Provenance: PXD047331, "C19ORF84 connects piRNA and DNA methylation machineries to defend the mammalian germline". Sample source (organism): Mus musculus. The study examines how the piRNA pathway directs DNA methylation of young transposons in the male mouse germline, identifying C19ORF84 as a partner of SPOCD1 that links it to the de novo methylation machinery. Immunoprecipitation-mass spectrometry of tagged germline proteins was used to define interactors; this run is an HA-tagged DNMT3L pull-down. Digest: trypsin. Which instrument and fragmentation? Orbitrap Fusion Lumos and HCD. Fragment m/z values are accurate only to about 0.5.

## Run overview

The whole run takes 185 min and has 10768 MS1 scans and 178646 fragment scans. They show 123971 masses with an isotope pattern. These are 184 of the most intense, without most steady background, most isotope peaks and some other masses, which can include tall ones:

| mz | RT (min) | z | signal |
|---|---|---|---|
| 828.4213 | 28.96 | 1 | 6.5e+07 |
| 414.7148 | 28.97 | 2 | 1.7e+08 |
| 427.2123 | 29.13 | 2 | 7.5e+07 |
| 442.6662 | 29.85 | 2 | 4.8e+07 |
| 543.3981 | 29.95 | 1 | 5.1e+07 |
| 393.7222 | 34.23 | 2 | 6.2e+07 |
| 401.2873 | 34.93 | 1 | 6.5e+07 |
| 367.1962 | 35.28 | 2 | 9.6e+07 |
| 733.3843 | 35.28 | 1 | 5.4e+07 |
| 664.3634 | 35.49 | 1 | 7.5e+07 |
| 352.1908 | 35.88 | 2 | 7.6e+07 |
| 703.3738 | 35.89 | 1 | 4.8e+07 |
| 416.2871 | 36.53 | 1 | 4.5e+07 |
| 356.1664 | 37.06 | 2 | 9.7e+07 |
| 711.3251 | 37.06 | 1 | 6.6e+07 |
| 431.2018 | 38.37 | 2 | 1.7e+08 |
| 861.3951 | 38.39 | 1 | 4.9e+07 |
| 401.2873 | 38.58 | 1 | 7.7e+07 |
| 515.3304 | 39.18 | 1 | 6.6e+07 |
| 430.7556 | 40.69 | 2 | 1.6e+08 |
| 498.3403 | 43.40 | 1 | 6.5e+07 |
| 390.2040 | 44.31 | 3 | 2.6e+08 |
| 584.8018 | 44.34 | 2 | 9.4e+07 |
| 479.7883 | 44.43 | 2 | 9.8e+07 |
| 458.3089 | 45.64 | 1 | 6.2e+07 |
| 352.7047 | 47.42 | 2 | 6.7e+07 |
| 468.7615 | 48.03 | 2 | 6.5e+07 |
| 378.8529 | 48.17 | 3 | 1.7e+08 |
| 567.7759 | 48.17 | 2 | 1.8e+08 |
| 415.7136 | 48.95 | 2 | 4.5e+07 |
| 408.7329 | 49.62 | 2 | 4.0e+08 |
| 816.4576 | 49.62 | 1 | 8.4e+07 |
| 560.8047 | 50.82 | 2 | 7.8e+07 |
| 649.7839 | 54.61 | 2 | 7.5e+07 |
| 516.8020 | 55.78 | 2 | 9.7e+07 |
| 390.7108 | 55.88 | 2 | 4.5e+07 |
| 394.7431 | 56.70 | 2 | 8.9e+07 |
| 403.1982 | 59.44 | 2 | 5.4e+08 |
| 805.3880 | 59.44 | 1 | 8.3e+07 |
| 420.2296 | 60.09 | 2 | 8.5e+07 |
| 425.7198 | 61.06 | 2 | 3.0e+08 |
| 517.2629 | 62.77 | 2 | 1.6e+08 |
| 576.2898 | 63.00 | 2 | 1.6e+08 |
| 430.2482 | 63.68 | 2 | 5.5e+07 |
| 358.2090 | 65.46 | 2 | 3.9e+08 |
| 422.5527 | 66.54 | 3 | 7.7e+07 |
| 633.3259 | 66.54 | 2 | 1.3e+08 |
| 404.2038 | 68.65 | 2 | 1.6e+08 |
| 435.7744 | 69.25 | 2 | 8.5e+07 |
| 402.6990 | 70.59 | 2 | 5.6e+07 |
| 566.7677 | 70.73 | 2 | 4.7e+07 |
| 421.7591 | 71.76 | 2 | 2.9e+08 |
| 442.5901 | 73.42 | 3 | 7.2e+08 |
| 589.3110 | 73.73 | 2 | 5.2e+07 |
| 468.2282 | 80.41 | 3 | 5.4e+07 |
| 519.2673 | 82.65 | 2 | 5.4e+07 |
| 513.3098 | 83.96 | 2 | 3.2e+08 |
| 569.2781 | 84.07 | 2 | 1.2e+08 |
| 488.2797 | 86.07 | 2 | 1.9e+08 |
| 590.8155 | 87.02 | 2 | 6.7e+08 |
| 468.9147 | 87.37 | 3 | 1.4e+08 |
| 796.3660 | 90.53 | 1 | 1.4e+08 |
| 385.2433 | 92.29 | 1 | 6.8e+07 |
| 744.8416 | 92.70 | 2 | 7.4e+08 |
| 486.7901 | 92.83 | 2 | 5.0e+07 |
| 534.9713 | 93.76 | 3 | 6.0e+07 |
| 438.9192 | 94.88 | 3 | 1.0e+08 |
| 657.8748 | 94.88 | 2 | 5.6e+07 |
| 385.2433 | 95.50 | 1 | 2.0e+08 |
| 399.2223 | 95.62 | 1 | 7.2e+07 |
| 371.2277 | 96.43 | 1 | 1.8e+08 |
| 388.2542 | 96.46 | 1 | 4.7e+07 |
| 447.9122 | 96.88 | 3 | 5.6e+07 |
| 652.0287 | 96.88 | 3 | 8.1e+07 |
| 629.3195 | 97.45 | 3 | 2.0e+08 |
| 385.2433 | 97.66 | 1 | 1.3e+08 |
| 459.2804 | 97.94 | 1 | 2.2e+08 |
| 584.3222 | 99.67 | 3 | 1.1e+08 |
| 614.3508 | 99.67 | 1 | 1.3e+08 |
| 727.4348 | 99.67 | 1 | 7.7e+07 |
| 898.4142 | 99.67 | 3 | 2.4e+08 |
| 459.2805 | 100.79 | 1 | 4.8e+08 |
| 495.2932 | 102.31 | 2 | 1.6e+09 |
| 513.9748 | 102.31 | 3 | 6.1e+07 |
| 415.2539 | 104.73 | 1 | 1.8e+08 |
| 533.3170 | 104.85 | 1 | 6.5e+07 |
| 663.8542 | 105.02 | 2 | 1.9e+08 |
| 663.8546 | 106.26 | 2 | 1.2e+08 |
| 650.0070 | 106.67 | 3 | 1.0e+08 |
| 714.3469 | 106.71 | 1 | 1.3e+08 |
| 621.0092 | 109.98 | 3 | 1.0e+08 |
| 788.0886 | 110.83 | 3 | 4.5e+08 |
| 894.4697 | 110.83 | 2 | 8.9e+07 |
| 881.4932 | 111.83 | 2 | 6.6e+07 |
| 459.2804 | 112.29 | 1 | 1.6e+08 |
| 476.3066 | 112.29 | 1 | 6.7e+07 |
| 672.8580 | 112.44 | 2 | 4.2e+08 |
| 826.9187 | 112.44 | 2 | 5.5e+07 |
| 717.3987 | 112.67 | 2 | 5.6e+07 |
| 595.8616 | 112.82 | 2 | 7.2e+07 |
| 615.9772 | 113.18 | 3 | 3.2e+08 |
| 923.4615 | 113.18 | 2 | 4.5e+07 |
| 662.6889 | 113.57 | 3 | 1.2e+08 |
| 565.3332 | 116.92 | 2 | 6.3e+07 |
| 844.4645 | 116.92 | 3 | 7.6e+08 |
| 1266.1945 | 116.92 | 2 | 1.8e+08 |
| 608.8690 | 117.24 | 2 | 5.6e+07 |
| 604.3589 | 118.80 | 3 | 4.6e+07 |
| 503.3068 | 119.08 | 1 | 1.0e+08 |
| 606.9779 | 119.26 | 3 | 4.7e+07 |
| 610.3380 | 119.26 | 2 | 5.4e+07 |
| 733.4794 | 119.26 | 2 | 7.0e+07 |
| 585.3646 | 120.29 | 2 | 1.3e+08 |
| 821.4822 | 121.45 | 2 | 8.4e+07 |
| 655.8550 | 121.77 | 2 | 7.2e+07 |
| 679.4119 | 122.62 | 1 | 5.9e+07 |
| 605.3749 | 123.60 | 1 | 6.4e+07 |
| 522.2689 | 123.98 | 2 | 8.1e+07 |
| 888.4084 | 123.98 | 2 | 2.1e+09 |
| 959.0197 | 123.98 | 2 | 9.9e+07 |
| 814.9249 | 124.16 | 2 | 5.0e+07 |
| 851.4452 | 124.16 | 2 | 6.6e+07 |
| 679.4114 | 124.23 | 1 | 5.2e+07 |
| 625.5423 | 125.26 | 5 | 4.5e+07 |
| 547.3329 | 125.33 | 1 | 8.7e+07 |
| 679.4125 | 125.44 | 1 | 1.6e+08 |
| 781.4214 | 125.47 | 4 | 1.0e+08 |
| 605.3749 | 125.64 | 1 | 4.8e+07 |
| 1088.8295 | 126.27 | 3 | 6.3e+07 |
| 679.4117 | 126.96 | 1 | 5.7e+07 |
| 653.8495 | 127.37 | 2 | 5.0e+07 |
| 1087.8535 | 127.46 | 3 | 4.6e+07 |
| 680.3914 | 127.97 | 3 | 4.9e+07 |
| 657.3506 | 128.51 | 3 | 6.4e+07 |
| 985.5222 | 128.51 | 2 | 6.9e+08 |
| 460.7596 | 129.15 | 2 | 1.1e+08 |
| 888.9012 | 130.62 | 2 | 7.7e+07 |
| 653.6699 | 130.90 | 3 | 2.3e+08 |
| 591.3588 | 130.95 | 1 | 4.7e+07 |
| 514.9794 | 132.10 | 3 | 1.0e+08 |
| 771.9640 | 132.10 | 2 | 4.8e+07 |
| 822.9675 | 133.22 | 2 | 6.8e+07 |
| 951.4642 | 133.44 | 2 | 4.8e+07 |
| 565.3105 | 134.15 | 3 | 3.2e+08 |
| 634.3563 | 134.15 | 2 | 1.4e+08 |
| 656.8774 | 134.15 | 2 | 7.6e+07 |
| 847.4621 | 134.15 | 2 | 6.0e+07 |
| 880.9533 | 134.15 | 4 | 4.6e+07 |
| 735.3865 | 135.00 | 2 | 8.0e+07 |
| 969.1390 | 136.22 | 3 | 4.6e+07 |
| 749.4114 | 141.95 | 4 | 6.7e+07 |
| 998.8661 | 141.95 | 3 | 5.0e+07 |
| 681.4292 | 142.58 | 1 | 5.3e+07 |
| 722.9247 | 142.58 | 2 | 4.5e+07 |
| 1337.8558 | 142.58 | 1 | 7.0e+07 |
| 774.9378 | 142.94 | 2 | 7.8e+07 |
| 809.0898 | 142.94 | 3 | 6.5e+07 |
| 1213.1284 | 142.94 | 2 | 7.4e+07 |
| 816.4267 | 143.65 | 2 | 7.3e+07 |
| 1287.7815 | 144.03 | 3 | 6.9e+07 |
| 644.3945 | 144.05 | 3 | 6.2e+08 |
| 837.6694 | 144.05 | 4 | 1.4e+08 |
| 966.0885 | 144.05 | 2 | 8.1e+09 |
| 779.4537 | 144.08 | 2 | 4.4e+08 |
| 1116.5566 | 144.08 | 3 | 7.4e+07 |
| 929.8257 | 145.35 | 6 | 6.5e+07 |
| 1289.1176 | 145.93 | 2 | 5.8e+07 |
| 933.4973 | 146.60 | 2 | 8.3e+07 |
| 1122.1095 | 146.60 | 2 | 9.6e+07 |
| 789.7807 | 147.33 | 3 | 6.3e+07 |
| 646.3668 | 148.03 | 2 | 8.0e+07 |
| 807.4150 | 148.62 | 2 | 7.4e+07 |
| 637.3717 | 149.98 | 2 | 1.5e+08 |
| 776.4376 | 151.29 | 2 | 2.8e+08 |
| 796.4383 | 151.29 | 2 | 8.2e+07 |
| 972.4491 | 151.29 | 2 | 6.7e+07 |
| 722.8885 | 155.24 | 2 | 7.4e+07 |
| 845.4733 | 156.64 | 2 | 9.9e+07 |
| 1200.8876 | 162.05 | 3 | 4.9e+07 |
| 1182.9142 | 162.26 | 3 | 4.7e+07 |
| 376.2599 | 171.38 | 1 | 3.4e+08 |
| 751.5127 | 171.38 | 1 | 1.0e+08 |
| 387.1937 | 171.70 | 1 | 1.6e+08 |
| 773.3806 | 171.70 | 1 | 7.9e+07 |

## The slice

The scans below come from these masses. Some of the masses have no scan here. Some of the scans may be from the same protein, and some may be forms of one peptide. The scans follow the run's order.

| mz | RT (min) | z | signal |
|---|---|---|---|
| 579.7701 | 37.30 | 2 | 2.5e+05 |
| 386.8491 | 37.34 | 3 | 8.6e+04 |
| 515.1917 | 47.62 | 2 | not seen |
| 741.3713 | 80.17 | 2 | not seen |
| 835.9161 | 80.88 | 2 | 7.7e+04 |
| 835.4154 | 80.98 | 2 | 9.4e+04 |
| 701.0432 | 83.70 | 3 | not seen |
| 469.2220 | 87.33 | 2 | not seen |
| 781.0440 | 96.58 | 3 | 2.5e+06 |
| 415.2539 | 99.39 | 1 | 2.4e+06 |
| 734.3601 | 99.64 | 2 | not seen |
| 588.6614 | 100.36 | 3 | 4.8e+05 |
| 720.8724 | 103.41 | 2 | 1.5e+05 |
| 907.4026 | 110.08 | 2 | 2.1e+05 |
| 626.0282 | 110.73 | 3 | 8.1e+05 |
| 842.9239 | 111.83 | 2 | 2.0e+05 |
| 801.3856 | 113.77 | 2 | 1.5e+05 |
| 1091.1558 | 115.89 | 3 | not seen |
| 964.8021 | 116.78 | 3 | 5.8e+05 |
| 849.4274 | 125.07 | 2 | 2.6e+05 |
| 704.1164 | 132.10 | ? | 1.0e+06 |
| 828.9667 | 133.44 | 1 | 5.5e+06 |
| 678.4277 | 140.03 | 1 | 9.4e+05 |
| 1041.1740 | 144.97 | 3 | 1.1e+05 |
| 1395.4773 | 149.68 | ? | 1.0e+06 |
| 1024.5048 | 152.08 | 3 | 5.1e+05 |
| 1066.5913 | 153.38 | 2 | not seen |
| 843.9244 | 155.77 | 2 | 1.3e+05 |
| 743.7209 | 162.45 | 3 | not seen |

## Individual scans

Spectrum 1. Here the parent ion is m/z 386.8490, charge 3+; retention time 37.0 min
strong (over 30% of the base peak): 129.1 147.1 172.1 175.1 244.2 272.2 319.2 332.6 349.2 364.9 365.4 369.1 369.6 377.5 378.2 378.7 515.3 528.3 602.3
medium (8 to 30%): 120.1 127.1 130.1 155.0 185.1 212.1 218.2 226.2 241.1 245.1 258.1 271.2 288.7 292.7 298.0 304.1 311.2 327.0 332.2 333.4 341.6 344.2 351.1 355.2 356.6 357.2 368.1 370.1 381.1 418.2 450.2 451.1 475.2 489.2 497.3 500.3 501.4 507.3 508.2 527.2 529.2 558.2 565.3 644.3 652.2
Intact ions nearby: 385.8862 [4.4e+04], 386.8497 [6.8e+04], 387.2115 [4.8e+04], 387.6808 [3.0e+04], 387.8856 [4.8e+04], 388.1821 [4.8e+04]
First choice: RM(ox)FGGSGTSSR
Reliability: very high, 99%
Peaks accounted for: imm F at 120.1; a1 at 129.1; y1 at 175.1; y6^2 at 298.0; b2 at 304.1; y3 at 349.2; b7^2 or y8^2 at 355.2; precursor-18^3 at 381.1; y4 at 450.2; y5 at 507.3; b4 at 508.2; b5 at 565.3; b6 at 652.2

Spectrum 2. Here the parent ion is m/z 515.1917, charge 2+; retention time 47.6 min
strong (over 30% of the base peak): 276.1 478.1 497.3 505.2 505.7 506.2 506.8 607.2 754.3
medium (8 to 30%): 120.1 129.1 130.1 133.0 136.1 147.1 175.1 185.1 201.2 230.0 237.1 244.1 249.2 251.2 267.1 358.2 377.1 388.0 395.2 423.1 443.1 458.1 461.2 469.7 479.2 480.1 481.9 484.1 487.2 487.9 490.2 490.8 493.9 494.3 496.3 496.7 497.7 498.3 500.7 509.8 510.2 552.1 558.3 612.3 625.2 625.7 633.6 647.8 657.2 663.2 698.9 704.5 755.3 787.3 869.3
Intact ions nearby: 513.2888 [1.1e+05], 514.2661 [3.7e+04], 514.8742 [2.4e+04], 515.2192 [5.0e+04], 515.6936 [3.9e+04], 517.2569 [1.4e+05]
First choice: C(cam)DFEGC(cam)NK
Reliability: very high, 99%
Peaks accounted for: imm F at 120.1; y1-18 at 129.1; a1 at 133.0; y1 at 147.1; y2-17 at 244.1; b2 at 276.1; a3 at 395.2; b3 at 423.1; y4-17 at 461.2; y4 at 478.1; y4 M+1 at 479.2; precursor-18^2 at 505.7; b4 at 552.1; y5 at 607.2; y6 at 754.3; y6 M+1 at 755.3; y7 at 869.3

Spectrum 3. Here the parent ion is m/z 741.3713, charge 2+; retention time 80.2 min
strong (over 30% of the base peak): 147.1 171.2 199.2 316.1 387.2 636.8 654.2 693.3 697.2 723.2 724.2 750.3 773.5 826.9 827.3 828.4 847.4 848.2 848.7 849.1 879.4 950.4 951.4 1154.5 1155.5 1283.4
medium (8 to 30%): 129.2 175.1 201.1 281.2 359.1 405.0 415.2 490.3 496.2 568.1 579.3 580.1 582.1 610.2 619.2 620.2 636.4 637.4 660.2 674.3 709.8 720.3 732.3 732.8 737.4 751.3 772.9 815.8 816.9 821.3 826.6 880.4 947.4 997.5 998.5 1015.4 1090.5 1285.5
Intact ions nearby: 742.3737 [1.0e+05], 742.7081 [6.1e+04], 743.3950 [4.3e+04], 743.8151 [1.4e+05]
First choice: VVEGM(ox)AEGGFTQIK
Reliability: very high, 99%
Peaks accounted for: y1 at 147.1; a2 at 171.2; b2 at 199.2; y5-17 at 619.2; y5 at 636.4; y6 at 693.3; y7 at 750.3; y7 M+1 at 751.3; y8 at 879.4; y8 M+1 at 880.4; y9 at 950.4; y9 M+1 at 951.4; y11 at 1154.5; y11 M+1 at 1155.5; y12 at 1283.4

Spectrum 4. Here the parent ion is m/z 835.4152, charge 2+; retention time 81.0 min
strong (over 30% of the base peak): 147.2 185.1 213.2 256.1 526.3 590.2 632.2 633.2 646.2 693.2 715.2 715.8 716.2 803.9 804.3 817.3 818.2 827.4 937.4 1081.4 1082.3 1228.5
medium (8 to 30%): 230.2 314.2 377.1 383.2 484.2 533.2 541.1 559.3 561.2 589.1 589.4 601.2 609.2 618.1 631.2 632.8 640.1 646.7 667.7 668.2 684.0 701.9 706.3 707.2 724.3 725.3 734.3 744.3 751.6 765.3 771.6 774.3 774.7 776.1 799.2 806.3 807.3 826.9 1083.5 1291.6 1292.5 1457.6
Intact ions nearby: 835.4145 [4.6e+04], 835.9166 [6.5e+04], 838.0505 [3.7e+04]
First choice: VLTQM(ox)GSPHNPISSVS
Reliability: very high, 99%
Peaks accounted for: a2 at 185.1; b2 at 213.2; b3 at 314.2; b9^2 at 484.2; y11^2 or b10^2 at 541.1; a5 at 561.2; y6 or b5 at 589.1; a6 at 618.1; b6 at 646.2; b7-18 at 715.2; y9 at 937.4; y11 at 1081.4; y11 M+1 at 1082.3; y12 at 1228.5; b12 at 1291.6; y14 at 1457.6

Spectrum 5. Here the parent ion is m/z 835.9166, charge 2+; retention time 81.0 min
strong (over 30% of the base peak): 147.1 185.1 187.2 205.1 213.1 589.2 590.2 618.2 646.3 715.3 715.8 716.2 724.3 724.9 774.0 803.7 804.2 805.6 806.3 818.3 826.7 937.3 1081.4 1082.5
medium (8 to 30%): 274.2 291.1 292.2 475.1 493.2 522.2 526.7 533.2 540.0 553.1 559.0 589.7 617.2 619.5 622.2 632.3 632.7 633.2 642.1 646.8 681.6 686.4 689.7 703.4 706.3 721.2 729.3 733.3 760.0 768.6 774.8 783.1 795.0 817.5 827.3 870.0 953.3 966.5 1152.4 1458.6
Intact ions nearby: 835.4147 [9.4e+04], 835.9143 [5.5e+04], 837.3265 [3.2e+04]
First choice: VLTQM(ox)GSPHNPISSVS via the M+1 peak
Reliability: very high, 98%
Peaks accounted for: a2 at 185.1; y2 at 205.1; b2 at 213.1; y3 at 292.2; y5-17 or b9-18^2 at 475.1; b5 or y6 at 589.2; b11^2 at 589.7; a6 at 618.2; b6 at 646.3; y7 at 703.4; b7-18 at 715.3; y14^2 at 729.3; b7 at 733.3; precursor-18^2 at 826.7; precursor-17^2 at 827.3; y9 at 937.3; y11 at 1081.4; y11 M+1 at 1082.5

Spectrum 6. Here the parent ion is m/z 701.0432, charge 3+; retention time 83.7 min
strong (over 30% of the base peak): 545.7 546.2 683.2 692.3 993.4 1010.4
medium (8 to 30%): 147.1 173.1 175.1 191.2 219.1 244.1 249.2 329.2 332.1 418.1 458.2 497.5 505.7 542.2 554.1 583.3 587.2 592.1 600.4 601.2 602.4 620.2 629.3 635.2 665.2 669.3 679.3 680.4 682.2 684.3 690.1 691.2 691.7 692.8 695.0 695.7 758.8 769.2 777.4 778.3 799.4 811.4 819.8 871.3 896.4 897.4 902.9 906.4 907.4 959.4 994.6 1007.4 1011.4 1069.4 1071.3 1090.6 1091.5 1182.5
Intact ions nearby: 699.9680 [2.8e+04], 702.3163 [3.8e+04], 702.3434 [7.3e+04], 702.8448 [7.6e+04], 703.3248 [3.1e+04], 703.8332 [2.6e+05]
First choice: SSQGPSKPQLPPPPSIPSGNK via the M+1 peak
Reliability: high, 90%
Peaks accounted for: y1 at 147.1; b2 at 175.1; y2-17 at 244.1; b10^2 at 505.7; y11^2 at 545.7; b8 at 769.2; y8 at 799.4; y9 at 896.4; y10 at 993.4; y10 M+1 at 994.6; b10 at 1010.4; b10 M+1 at 1011.4; y11 at 1090.6; y11 M+1 at 1091.5

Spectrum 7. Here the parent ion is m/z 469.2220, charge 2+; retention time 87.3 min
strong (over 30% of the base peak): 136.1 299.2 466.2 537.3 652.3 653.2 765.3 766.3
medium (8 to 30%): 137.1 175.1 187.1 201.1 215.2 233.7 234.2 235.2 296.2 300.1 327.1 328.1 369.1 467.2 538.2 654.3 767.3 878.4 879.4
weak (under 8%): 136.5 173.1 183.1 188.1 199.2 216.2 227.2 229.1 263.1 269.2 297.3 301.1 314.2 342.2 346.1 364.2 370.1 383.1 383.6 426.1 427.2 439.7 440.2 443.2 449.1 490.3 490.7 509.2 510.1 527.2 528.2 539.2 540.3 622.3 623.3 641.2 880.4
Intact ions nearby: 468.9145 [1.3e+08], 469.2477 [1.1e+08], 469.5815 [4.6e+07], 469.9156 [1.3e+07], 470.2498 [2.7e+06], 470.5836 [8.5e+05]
First choice: unassigned

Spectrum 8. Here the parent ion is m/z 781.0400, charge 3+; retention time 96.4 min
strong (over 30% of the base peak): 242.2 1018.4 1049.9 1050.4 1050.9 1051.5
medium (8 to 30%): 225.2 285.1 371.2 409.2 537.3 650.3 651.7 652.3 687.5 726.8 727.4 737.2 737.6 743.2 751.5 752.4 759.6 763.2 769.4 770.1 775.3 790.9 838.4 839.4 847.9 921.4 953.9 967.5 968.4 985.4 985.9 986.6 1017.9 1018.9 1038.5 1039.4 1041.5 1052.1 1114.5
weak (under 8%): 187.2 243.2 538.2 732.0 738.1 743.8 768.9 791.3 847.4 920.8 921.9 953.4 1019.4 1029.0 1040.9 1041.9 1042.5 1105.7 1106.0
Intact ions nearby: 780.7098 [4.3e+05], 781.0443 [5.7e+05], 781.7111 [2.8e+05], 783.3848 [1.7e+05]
First choice: LQEEM(ox)LQ(deam)REEAESTLQSFR
Reliability: moderate, 80%
Other candidates: LQEEM(ox)LQREEAESTLQSFR via the M+1 peak [very low, 10%]
Peaks accounted for under the best match: b2-17 at 225.2; b2 at 242.2; b3 at 371.2; y3 at 409.2; y4 at 537.3; y4 M+1 at 538.2; y5 at 650.3; b10^2 at 652.3; y12^2 at 726.8; y6 at 751.5; precursor-18^3 at 775.3; y13^2 at 791.3; y7 at 838.4; y14^2 at 847.9; y15^2 at 921.4; y8 at 967.5; y8 M+1 at 968.4; y16^2 at 985.9; y9 at 1038.5; y9 M+1 at 1039.4; y17-18^2 at 1041.5; y17^2 at 1050.4; y18^2 at 1114.5

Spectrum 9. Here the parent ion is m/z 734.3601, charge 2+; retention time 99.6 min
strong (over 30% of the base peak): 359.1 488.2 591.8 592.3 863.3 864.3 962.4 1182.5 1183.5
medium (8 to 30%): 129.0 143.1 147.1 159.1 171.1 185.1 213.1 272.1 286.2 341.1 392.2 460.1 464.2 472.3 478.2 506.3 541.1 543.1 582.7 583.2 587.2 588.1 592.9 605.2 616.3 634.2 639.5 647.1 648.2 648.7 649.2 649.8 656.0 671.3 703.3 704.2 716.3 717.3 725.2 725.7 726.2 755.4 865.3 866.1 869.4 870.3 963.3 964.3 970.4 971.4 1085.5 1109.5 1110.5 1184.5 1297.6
First choice: GLDPDTNYQFAVK
Reliability: very high, 99%
Peaks accounted for: y1-18 at 129.0; a2 at 143.1; y1 at 147.1; b2 at 171.1; b3 at 286.2; y4 at 464.2; y10^2 at 591.8; y5 at 592.3; y11^2 at 649.2; precursor-18^2 at 725.2; y6 at 755.4; y7 at 869.4; y7 M+1 at 870.3; y8 at 970.4; y8 M+1 at 971.4; y9 at 1085.5; y10 at 1182.5; y10 M+1 at 1183.5; y11 at 1297.6

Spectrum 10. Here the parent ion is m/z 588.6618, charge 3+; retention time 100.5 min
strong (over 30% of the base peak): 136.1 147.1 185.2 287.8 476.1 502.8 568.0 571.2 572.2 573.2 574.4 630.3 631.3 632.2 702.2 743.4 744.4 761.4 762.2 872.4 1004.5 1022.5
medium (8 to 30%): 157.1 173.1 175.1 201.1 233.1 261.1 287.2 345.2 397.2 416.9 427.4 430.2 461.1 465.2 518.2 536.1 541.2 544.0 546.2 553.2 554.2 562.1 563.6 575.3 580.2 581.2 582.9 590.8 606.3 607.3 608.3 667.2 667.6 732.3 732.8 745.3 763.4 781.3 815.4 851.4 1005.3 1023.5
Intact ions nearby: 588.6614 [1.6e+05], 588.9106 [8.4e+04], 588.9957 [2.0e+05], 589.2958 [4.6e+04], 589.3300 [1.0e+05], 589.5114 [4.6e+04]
First choice: LKENLYPYLGPSTLR
Reliability: high, 90%
Peaks accounted for: imm Y at 136.1; y1-18 at 157.1; y1 at 175.1; y5^2 at 287.2; b7^2 at 430.2; y4 at 476.1; b9^2 at 568.0; y5 at 573.2; b5-18 at 580.2; precursor-18^3 at 582.9; y6 at 630.3; y7 at 743.4; b6 at 761.4; y13^2 at 762.2

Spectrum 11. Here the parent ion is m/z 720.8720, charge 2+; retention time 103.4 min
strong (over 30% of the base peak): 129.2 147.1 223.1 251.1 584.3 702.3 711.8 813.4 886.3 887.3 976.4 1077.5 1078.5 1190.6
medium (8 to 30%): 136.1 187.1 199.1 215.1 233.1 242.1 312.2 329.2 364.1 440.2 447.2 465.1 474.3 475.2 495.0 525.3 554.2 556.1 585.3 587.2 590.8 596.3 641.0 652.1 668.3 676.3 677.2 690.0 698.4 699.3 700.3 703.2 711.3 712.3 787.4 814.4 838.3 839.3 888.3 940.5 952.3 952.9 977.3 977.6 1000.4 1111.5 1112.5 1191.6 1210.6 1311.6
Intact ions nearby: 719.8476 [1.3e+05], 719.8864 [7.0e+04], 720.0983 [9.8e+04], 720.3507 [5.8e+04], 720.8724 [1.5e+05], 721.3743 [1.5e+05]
First choice: SYLTYDNPNILK
Reliability: very high, 99%
Peaks accounted for: imm Y at 136.1; y1 at 147.1; a2 at 223.1; b2-18 at 233.1; y2-18 at 242.1; b2 at 251.1; b3 at 364.1; b4-18 at 447.2; b4 at 465.1; y5 at 584.3; y5 M+1 at 585.3; y6 at 698.4; precursor-18^2 at 711.8; y7 at 813.4; y7 M+1 at 814.4; b7-18 at 839.3; y8 at 976.4; y8 M+1 at 977.3; y9 at 1077.5; y9 M+1 at 1078.5; y10 at 1190.6; y10 M+1 at 1191.6

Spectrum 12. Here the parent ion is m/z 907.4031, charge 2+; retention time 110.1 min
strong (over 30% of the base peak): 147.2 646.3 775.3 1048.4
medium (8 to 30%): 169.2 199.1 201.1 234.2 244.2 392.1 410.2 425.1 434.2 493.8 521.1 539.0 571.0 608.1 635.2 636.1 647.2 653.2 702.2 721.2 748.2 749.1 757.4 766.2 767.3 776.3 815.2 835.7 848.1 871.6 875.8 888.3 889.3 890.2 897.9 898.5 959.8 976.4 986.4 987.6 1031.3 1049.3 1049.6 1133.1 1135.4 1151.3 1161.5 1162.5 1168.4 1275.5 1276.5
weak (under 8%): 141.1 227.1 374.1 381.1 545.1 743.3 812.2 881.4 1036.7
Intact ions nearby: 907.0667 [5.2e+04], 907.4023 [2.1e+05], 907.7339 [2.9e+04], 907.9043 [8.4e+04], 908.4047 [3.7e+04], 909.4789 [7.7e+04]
First choice: EDFM(ox)NIC(cam)IEPDTVSK
Reliability: very high, 99%
Peaks accounted for: y1 at 147.2; b2-18 at 227.1; y2 at 234.2; b3-18 at 374.1; b3 at 392.1; y4 at 434.2; b4-18 at 521.1; b4 at 539.0; b5-18 at 635.2; b5-17 at 636.1; y6 at 646.3; y6 M+1 at 647.2; b5 at 653.2; b6-18 at 748.2; y7-18 at 757.4; b6 at 766.2; y7 at 775.3; y7 M+1 at 776.3; y8 at 888.3; precursor-18^2 at 898.5; y9 at 1048.4; y9 M+1 at 1049.3; y10 at 1161.5; y10 M+1 at 1162.5; b9 at 1168.4; y11 at 1275.5; y11 M+1 at 1276.5

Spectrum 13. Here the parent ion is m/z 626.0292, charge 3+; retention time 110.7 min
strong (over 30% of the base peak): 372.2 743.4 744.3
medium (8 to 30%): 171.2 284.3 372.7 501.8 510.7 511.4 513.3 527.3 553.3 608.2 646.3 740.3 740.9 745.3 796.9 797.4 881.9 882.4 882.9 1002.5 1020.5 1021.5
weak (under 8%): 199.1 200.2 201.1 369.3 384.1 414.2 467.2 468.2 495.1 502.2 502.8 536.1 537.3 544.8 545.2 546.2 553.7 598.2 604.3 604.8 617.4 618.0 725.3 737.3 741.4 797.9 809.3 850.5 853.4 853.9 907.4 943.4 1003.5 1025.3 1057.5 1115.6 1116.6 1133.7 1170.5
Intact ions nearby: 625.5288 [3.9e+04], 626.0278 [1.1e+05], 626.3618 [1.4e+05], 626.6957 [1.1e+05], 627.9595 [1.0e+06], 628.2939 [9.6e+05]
First choice: LGLLATHLNSLPTEQLR
Reliability: very high, 99%
Peaks accounted for: b2 at 171.2; b3 at 284.3; y6^2 at 372.2; b9^2 at 467.2; b10-18^2 at 501.8; b10^2 at 510.7; y4-18 at 527.3; y4 at 545.2; y5 at 646.3; y6-18 at 725.3; y13^2 at 740.3; y6 at 743.4; y6 M+1 at 744.3; y14^2 at 797.4; y15^2 at 853.4; y16^2 at 881.9; y8 at 943.4; b10-18 at 1002.5; b10-18 M+1 at 1003.5; b10 at 1020.5; b10 M+1 at 1021.5; y9 at 1057.5; b11 at 1133.7; y10 at 1170.5

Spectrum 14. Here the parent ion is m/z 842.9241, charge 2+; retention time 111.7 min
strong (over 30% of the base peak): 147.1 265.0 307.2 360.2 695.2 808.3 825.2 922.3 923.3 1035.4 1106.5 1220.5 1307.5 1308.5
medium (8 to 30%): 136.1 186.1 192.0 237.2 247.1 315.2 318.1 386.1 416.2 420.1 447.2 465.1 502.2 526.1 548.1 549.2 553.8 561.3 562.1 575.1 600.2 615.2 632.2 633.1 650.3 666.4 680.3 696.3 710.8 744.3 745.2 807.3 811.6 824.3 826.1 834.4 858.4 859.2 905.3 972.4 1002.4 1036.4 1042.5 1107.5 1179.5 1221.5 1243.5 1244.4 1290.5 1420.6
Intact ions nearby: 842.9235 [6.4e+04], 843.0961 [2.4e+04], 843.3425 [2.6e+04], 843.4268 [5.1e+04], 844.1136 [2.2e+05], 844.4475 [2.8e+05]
First choice: YTISNALNLM(ox)QIC(cam)K
Reliability: very high, 99%
Peaks accounted for: y1 at 147.1; a2 at 237.2; b2-18 at 247.1; b2 at 265.0; y2 at 307.2; b3-18 at 360.2; y3 at 420.1; b4-18 at 447.2; b4 at 465.1; y4 at 548.1; y9^2 at 553.8; b5-17 at 562.1; b6-18 at 632.2; b6 at 650.3; y5 at 695.2; y5 M+1 at 696.3; y12^2 at 710.8; y6 at 808.3; y7-17 at 905.3; y7 at 922.3; y7 M+1 at 923.3; b9-18 at 972.4; y8 at 1035.4; y8 M+1 at 1036.4; y9 at 1106.5; y9 M+1 at 1107.5; y10 at 1220.5; y10 M+1 at 1221.5; y11 at 1307.5; y11 M+1 at 1308.5; y12 at 1420.6

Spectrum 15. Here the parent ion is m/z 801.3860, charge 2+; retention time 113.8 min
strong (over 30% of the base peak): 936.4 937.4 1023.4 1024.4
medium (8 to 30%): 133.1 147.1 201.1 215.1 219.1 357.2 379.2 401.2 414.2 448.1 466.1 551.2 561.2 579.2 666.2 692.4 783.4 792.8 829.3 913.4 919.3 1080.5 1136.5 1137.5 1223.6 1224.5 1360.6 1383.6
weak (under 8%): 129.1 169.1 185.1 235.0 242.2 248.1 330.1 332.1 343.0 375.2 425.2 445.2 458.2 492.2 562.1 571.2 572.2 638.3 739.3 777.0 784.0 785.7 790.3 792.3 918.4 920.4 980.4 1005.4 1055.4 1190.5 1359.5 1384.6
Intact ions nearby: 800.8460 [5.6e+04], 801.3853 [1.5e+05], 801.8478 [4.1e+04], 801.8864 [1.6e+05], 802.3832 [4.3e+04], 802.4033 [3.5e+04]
First choice: FAC(cam)SISPFSIESTR
Reliability: very high, 99%
Peaks accounted for: b2-18 at 201.1; b2 at 219.1; b3 at 379.2; b4-18 at 448.1; b4 at 466.1; y4 at 492.2; a5 at 551.2; b5-18 at 561.2; b5-18 M+1 at 562.1; b5 at 579.2; a6 at 638.3; b6 at 666.2; y6 at 692.4; precursor-18^2 at 792.3; y8-18 at 918.4; y8 at 936.4; y8 M+1 at 937.4; b9-17 at 980.4; y9-18 at 1005.4; y9 at 1023.4; y9 M+1 at 1024.4; y10 at 1136.5; y10 M+1 at 1137.5; y11 at 1223.6; y11 M+1 at 1224.5; y12 at 1383.6; y12 M+1 at 1384.6

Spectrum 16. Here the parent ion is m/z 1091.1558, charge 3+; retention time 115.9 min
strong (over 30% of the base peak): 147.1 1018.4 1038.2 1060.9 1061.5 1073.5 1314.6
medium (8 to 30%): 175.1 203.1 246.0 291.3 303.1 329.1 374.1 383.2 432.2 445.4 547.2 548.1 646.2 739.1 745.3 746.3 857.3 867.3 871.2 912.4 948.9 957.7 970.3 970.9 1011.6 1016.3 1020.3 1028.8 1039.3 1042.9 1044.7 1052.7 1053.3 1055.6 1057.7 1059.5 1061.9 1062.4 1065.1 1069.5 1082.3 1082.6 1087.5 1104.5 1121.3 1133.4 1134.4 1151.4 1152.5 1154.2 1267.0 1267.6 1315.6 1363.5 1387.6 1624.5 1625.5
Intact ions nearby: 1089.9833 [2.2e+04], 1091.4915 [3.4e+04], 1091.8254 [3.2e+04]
First choice: YALDEM(ox)PTTLPQGTINM(ox)NQC(cam)TDVVDGEAR
Reliability: high, 90%
Peaks accounted for: y1 at 175.1; y2 at 246.0; y4 at 432.2; y5 at 547.2; y6 at 646.2; y7 at 745.3; y17^2 at 948.9; y19^2 at 1061.5; y10-17 at 1104.5; b10-18 at 1133.4; b10 at 1151.4; b10 M+1 at 1152.5; y23^2 at 1267.6; y12 at 1363.5; y14 at 1624.5; y14 M+1 at 1625.5

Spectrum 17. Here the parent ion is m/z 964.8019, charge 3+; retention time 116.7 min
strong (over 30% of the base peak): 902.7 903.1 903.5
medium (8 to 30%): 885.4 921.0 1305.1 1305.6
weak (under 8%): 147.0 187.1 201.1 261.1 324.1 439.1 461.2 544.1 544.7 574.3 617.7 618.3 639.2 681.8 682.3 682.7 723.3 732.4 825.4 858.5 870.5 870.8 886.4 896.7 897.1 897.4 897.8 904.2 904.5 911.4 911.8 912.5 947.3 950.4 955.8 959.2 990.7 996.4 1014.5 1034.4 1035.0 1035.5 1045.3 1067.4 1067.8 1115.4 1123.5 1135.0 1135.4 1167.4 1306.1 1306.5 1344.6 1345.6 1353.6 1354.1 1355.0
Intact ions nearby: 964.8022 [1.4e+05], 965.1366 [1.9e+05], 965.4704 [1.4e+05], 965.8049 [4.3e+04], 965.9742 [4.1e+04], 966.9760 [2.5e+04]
First choice: GEPPEDSLPVDHFQTQTEPVDLSINK
Reliability: high, 90%
Peaks accounted for: y1 at 147.0; b2 at 187.1; y2 at 261.1; y4 at 461.2; y5 at 574.3; y8 at 885.4; y8 M+1 at 886.4; y24^3 at 903.1; y9-18 at 996.4; y9 at 1014.5; y18^2 at 1034.4; y10 at 1115.4; y23^2 at 1305.1; y12 at 1344.6; y24^2 at 1353.6

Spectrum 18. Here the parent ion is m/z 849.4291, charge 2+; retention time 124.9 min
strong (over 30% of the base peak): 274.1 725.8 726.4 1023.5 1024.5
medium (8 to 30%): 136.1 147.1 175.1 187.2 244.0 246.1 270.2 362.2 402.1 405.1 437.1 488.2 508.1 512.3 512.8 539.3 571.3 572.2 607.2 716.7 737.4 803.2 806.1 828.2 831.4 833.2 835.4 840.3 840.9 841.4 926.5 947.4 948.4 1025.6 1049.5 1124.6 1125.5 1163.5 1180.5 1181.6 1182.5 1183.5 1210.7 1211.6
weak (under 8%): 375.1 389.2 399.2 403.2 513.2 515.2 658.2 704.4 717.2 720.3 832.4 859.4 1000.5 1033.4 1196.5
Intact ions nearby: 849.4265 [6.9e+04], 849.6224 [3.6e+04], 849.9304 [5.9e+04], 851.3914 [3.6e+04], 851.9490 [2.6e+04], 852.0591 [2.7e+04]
First choice: SWDQGTPPLEVLAER
Reliability: very high, 99%
Peaks accounted for: y1 at 175.1; a2 at 246.1; b2 at 274.1; y3 at 375.1; b3 at 389.2; y4 at 488.2; y9^2 at 512.3; b6-17 at 658.2; y14^2 at 806.1; precursor-18^2 at 840.3; y8 at 926.5; y9 at 1023.5; y9 M+1 at 1024.5; y10 at 1124.6; y10 M+1 at 1125.5; y11 at 1181.6; y11 M+1 at 1182.5; b11 at 1210.7; b11 M+1 at 1211.6

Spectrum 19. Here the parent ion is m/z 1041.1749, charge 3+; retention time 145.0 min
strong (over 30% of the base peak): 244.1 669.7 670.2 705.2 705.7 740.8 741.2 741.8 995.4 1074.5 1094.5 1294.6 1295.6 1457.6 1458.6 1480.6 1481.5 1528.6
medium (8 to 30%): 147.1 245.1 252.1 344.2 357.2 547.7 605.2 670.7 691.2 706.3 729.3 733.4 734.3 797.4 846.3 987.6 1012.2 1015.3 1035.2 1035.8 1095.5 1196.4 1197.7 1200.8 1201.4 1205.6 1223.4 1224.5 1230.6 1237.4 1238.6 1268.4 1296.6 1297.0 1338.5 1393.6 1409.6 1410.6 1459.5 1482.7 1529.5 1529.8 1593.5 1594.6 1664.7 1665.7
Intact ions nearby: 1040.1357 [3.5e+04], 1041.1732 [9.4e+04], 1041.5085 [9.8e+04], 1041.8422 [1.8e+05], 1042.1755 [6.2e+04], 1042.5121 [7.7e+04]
First choice: ADVIHAC(cam)DIVEDAAIAYGYNNIQM(ox)TLPK
Reliability: very high, 99%
Peaks accounted for: y1 at 147.1; y2 at 244.1; y3 at 357.2; b10^2 at 547.7; y5 at 605.2; b12^2 at 669.7; b13^2 at 705.2; y12^2 at 729.3; y6 at 733.4; y6 M+1 at 734.3; b14^2 at 740.8; b15^2 at 797.4; y7 at 846.3; b9 at 995.4; precursor-18^3 at 1035.2; y9 at 1074.5; b10 at 1094.5; b10 M+1 at 1095.5; b11 at 1223.4; y10 at 1237.4; y10 M+1 at 1238.6; y11 at 1294.6; y11 M+1 at 1295.6; b12 at 1338.5; b13 at 1409.6; b13 M+1 at 1410.6; y12 at 1457.6; y12 M+1 at 1458.6; b14 at 1480.6; b14 M+1 at 1481.5; y13 at 1528.6; y13 M+1 at 1529.5; b16 at 1664.7; b16 M+1 at 1665.7

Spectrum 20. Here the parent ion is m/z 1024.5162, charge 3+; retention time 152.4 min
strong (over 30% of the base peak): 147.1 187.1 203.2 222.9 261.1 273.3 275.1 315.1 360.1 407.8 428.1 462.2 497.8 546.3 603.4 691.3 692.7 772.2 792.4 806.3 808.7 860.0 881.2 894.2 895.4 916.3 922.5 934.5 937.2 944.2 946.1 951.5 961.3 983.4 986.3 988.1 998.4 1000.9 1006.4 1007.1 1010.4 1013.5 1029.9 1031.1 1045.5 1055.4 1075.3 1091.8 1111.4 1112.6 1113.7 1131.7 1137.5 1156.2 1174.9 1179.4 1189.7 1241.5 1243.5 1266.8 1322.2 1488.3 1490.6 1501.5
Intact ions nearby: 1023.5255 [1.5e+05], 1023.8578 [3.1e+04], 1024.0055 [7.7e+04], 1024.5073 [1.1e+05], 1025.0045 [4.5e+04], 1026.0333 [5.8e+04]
First choice: no peptide assigned

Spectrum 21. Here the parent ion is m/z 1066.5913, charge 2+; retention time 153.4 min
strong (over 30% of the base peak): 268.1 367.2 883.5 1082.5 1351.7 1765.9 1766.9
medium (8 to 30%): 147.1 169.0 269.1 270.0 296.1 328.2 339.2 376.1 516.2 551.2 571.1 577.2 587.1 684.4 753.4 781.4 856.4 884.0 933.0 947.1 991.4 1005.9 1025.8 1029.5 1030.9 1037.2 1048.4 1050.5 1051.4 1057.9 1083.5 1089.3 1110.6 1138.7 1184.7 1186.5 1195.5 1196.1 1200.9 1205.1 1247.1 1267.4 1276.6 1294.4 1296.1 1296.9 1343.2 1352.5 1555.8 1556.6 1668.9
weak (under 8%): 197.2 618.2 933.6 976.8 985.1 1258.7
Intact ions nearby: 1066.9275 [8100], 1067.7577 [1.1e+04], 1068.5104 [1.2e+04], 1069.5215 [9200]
First choice: APVVPIGFGVIPEGLVAPEDR
Reliability: very high, 99%
Peaks accounted for: b2 at 169.0; b3 at 268.1; a4 at 339.2; b4 at 367.2; y4 at 516.2; b6 at 577.2; a8 at 753.4; b8 at 781.4; y8 at 856.4; y17^2 at 883.5; y18^2 at 933.0; y20^2 at 1030.9; b11 at 1050.5; b11 M+1 at 1051.4; y10 at 1082.5; y10 M+1 at 1083.5; y11 at 1195.5; b13-18 at 1258.7; b13 or y12-18 at 1276.6; y13 at 1351.7; y13 M+1 at 1352.5; y15 at 1555.8; y15 M+1 at 1556.6; y16 at 1668.9; y17 at 1765.9; y17 M+1 at 1766.9

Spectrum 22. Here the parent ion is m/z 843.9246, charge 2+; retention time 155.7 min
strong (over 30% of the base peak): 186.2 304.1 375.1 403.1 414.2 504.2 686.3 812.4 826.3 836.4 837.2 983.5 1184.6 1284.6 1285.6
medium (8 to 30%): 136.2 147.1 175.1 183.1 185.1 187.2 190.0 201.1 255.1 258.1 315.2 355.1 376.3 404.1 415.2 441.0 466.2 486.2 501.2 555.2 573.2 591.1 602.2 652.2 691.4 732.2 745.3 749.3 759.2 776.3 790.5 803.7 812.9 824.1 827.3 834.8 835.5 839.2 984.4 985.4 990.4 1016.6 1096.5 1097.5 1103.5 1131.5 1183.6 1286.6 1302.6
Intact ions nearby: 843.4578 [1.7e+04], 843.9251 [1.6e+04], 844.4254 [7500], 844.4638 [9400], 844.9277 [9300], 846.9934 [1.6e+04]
First choice: (ac)-M(ox)NVTSLFSFTSPAVK
Reliability: very high, 99%
Peaks accounted for: y1 at 147.1; b1 at 190.0; b2 at 304.1; a3 at 375.1; b3 at 403.1; b3 M+1 at 404.1; y4 at 414.2; y4 M+1 at 415.2; b4-18 at 486.2; y5 at 501.2; b4 at 504.2; b5-18 at 573.2; b5 at 591.1; y6 at 602.2; b6-18 at 686.3; y7 at 749.3; precursor-18^2 at 834.8; y8 at 836.4; y8 M+1 at 837.2; y9 at 983.5; y9 M+1 at 984.4; y10 at 1096.5; y11 at 1183.6; y12 at 1284.6; y12 M+1 at 1285.6

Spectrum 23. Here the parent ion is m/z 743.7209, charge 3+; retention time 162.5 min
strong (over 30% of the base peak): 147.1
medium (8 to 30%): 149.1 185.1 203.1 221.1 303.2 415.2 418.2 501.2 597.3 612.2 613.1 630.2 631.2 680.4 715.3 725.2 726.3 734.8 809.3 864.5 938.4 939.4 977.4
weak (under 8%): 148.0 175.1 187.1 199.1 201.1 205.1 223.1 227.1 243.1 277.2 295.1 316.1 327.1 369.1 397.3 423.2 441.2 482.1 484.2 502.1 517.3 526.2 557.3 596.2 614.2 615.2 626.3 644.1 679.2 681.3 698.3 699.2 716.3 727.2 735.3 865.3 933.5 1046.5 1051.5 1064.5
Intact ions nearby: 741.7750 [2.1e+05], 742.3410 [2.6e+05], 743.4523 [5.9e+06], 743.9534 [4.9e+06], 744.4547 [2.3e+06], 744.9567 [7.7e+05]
First choice: EAPPSPLTSLALLEEYVDQR via the M+1 peak
Reliability: high, 90%
Peaks accounted for: y1 at 175.1; b2 at 201.1; y2 at 303.2; y3 at 418.2; b5 at 482.1; y4 at 517.3; y5 at 680.4; y5 M+1 at 681.3; y6 at 809.3; y7 at 938.4; y7 M+1 at 939.4; b11-18 at 1046.5; y8 at 1051.5; b11 at 1064.5

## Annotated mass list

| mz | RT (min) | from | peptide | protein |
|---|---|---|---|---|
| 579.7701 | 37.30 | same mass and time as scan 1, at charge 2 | RM(ox)FGGSGTSSR | Vim |
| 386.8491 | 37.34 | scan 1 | RM(ox)FGGSGTSSR | Vim |
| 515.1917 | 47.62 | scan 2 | C(cam)DFEGC(cam)NK | Klf12 |
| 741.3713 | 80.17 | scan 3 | VVEGM(ox)AEGGFTQIK | Egflam |
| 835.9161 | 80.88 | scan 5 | VLTQM(ox)GSPHNPISSVS via the M+1 peak | Smad1 (or a close relative) |
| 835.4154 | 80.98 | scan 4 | VLTQM(ox)GSPHNPISSVS | Smad1 (or a close relative) |
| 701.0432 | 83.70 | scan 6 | SSQGPSKPQLPPPPSIPSGNK via the M+1 peak | - |
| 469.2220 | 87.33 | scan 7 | no label | - |
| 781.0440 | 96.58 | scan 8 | LQEEM(ox)LQ(deam)REEAESTLQSFR (modification uncertain) | Vim |
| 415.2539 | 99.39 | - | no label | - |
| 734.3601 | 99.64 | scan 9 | GLDPDTNYQFAVK | Egflam |
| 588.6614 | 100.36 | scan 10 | LKENLYPYLGPSTLR | Vps45 |
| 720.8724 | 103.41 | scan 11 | SYLTYDNPNILK | Egflam |
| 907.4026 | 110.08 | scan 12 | EDFM(ox)NIC(cam)IEPDTVSK | Agk |
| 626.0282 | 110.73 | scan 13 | LGLLATHLNSLPTEQLR | Emilin3 |
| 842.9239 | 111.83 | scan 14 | YTISNALNLM(ox)QIC(cam)K | Rpp30 |
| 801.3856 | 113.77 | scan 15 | FAC(cam)SISPFSIESTR | Klf12 |
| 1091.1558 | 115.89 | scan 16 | YALDEM(ox)PTTLPQGTINM(ox)NQC(cam)TDVVDGEAR | Mprip |
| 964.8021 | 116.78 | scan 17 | GEPPEDSLPVDHFQTQTEPVDLSINK | Klf12 |
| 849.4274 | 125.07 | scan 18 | SWDQGTPPLEVLAER | Mical2 (or a close relative) |
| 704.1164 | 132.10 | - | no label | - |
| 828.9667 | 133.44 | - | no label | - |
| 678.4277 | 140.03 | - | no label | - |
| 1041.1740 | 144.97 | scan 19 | ADVIHAC(cam)DIVEDAAIAYGYNNIQM(ox)TLPK | Farsb |
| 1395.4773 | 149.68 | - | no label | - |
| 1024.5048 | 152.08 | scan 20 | no label | - |
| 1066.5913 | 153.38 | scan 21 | APVVPIGFGVIPEGLVAPEDR | Emilin3 |
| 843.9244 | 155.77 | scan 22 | (ac)-M(ox)NVTSLFSFTSPAVK | Smad1 |
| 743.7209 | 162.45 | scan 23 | EAPPSPLTSLALLEEYVDQR via the M+1 peak | Emilin3 |

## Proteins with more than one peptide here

- Scans 1 and 8: 2 peptides of Vimentin (Vim, P20152). These scans cover residues 13-23 and 189-207 of its 466 residues.
- Scans 2, 15 and 17: 3 peptides of Krueppel-like factor 12 (Klf12, O35738). These scans cover residues 63-88, 288-301 and 319-326 of its 402 residues.
- Scans 3, 9 and 11: 3 peptides of Pikachurin (Egflam, Q4VBE4). These scans cover residues 205-217, 716-729 and 844-855 of its 1017 residues.
- Scans 4, 5 and 22: 2 peptides of Mothers against decapentaplegic homolog 1 (Smad1, P70340). These scans cover residues 1-15 and 450-465 of its 465 residues. 1 of the peptides could also come from a close relative.
- Scans 13, 21 and 23: 3 peptides of EMILIN-3 (Emilin3, P59900). These scans cover residues 212-232, 281-300 and 696-712 of its 758 residues.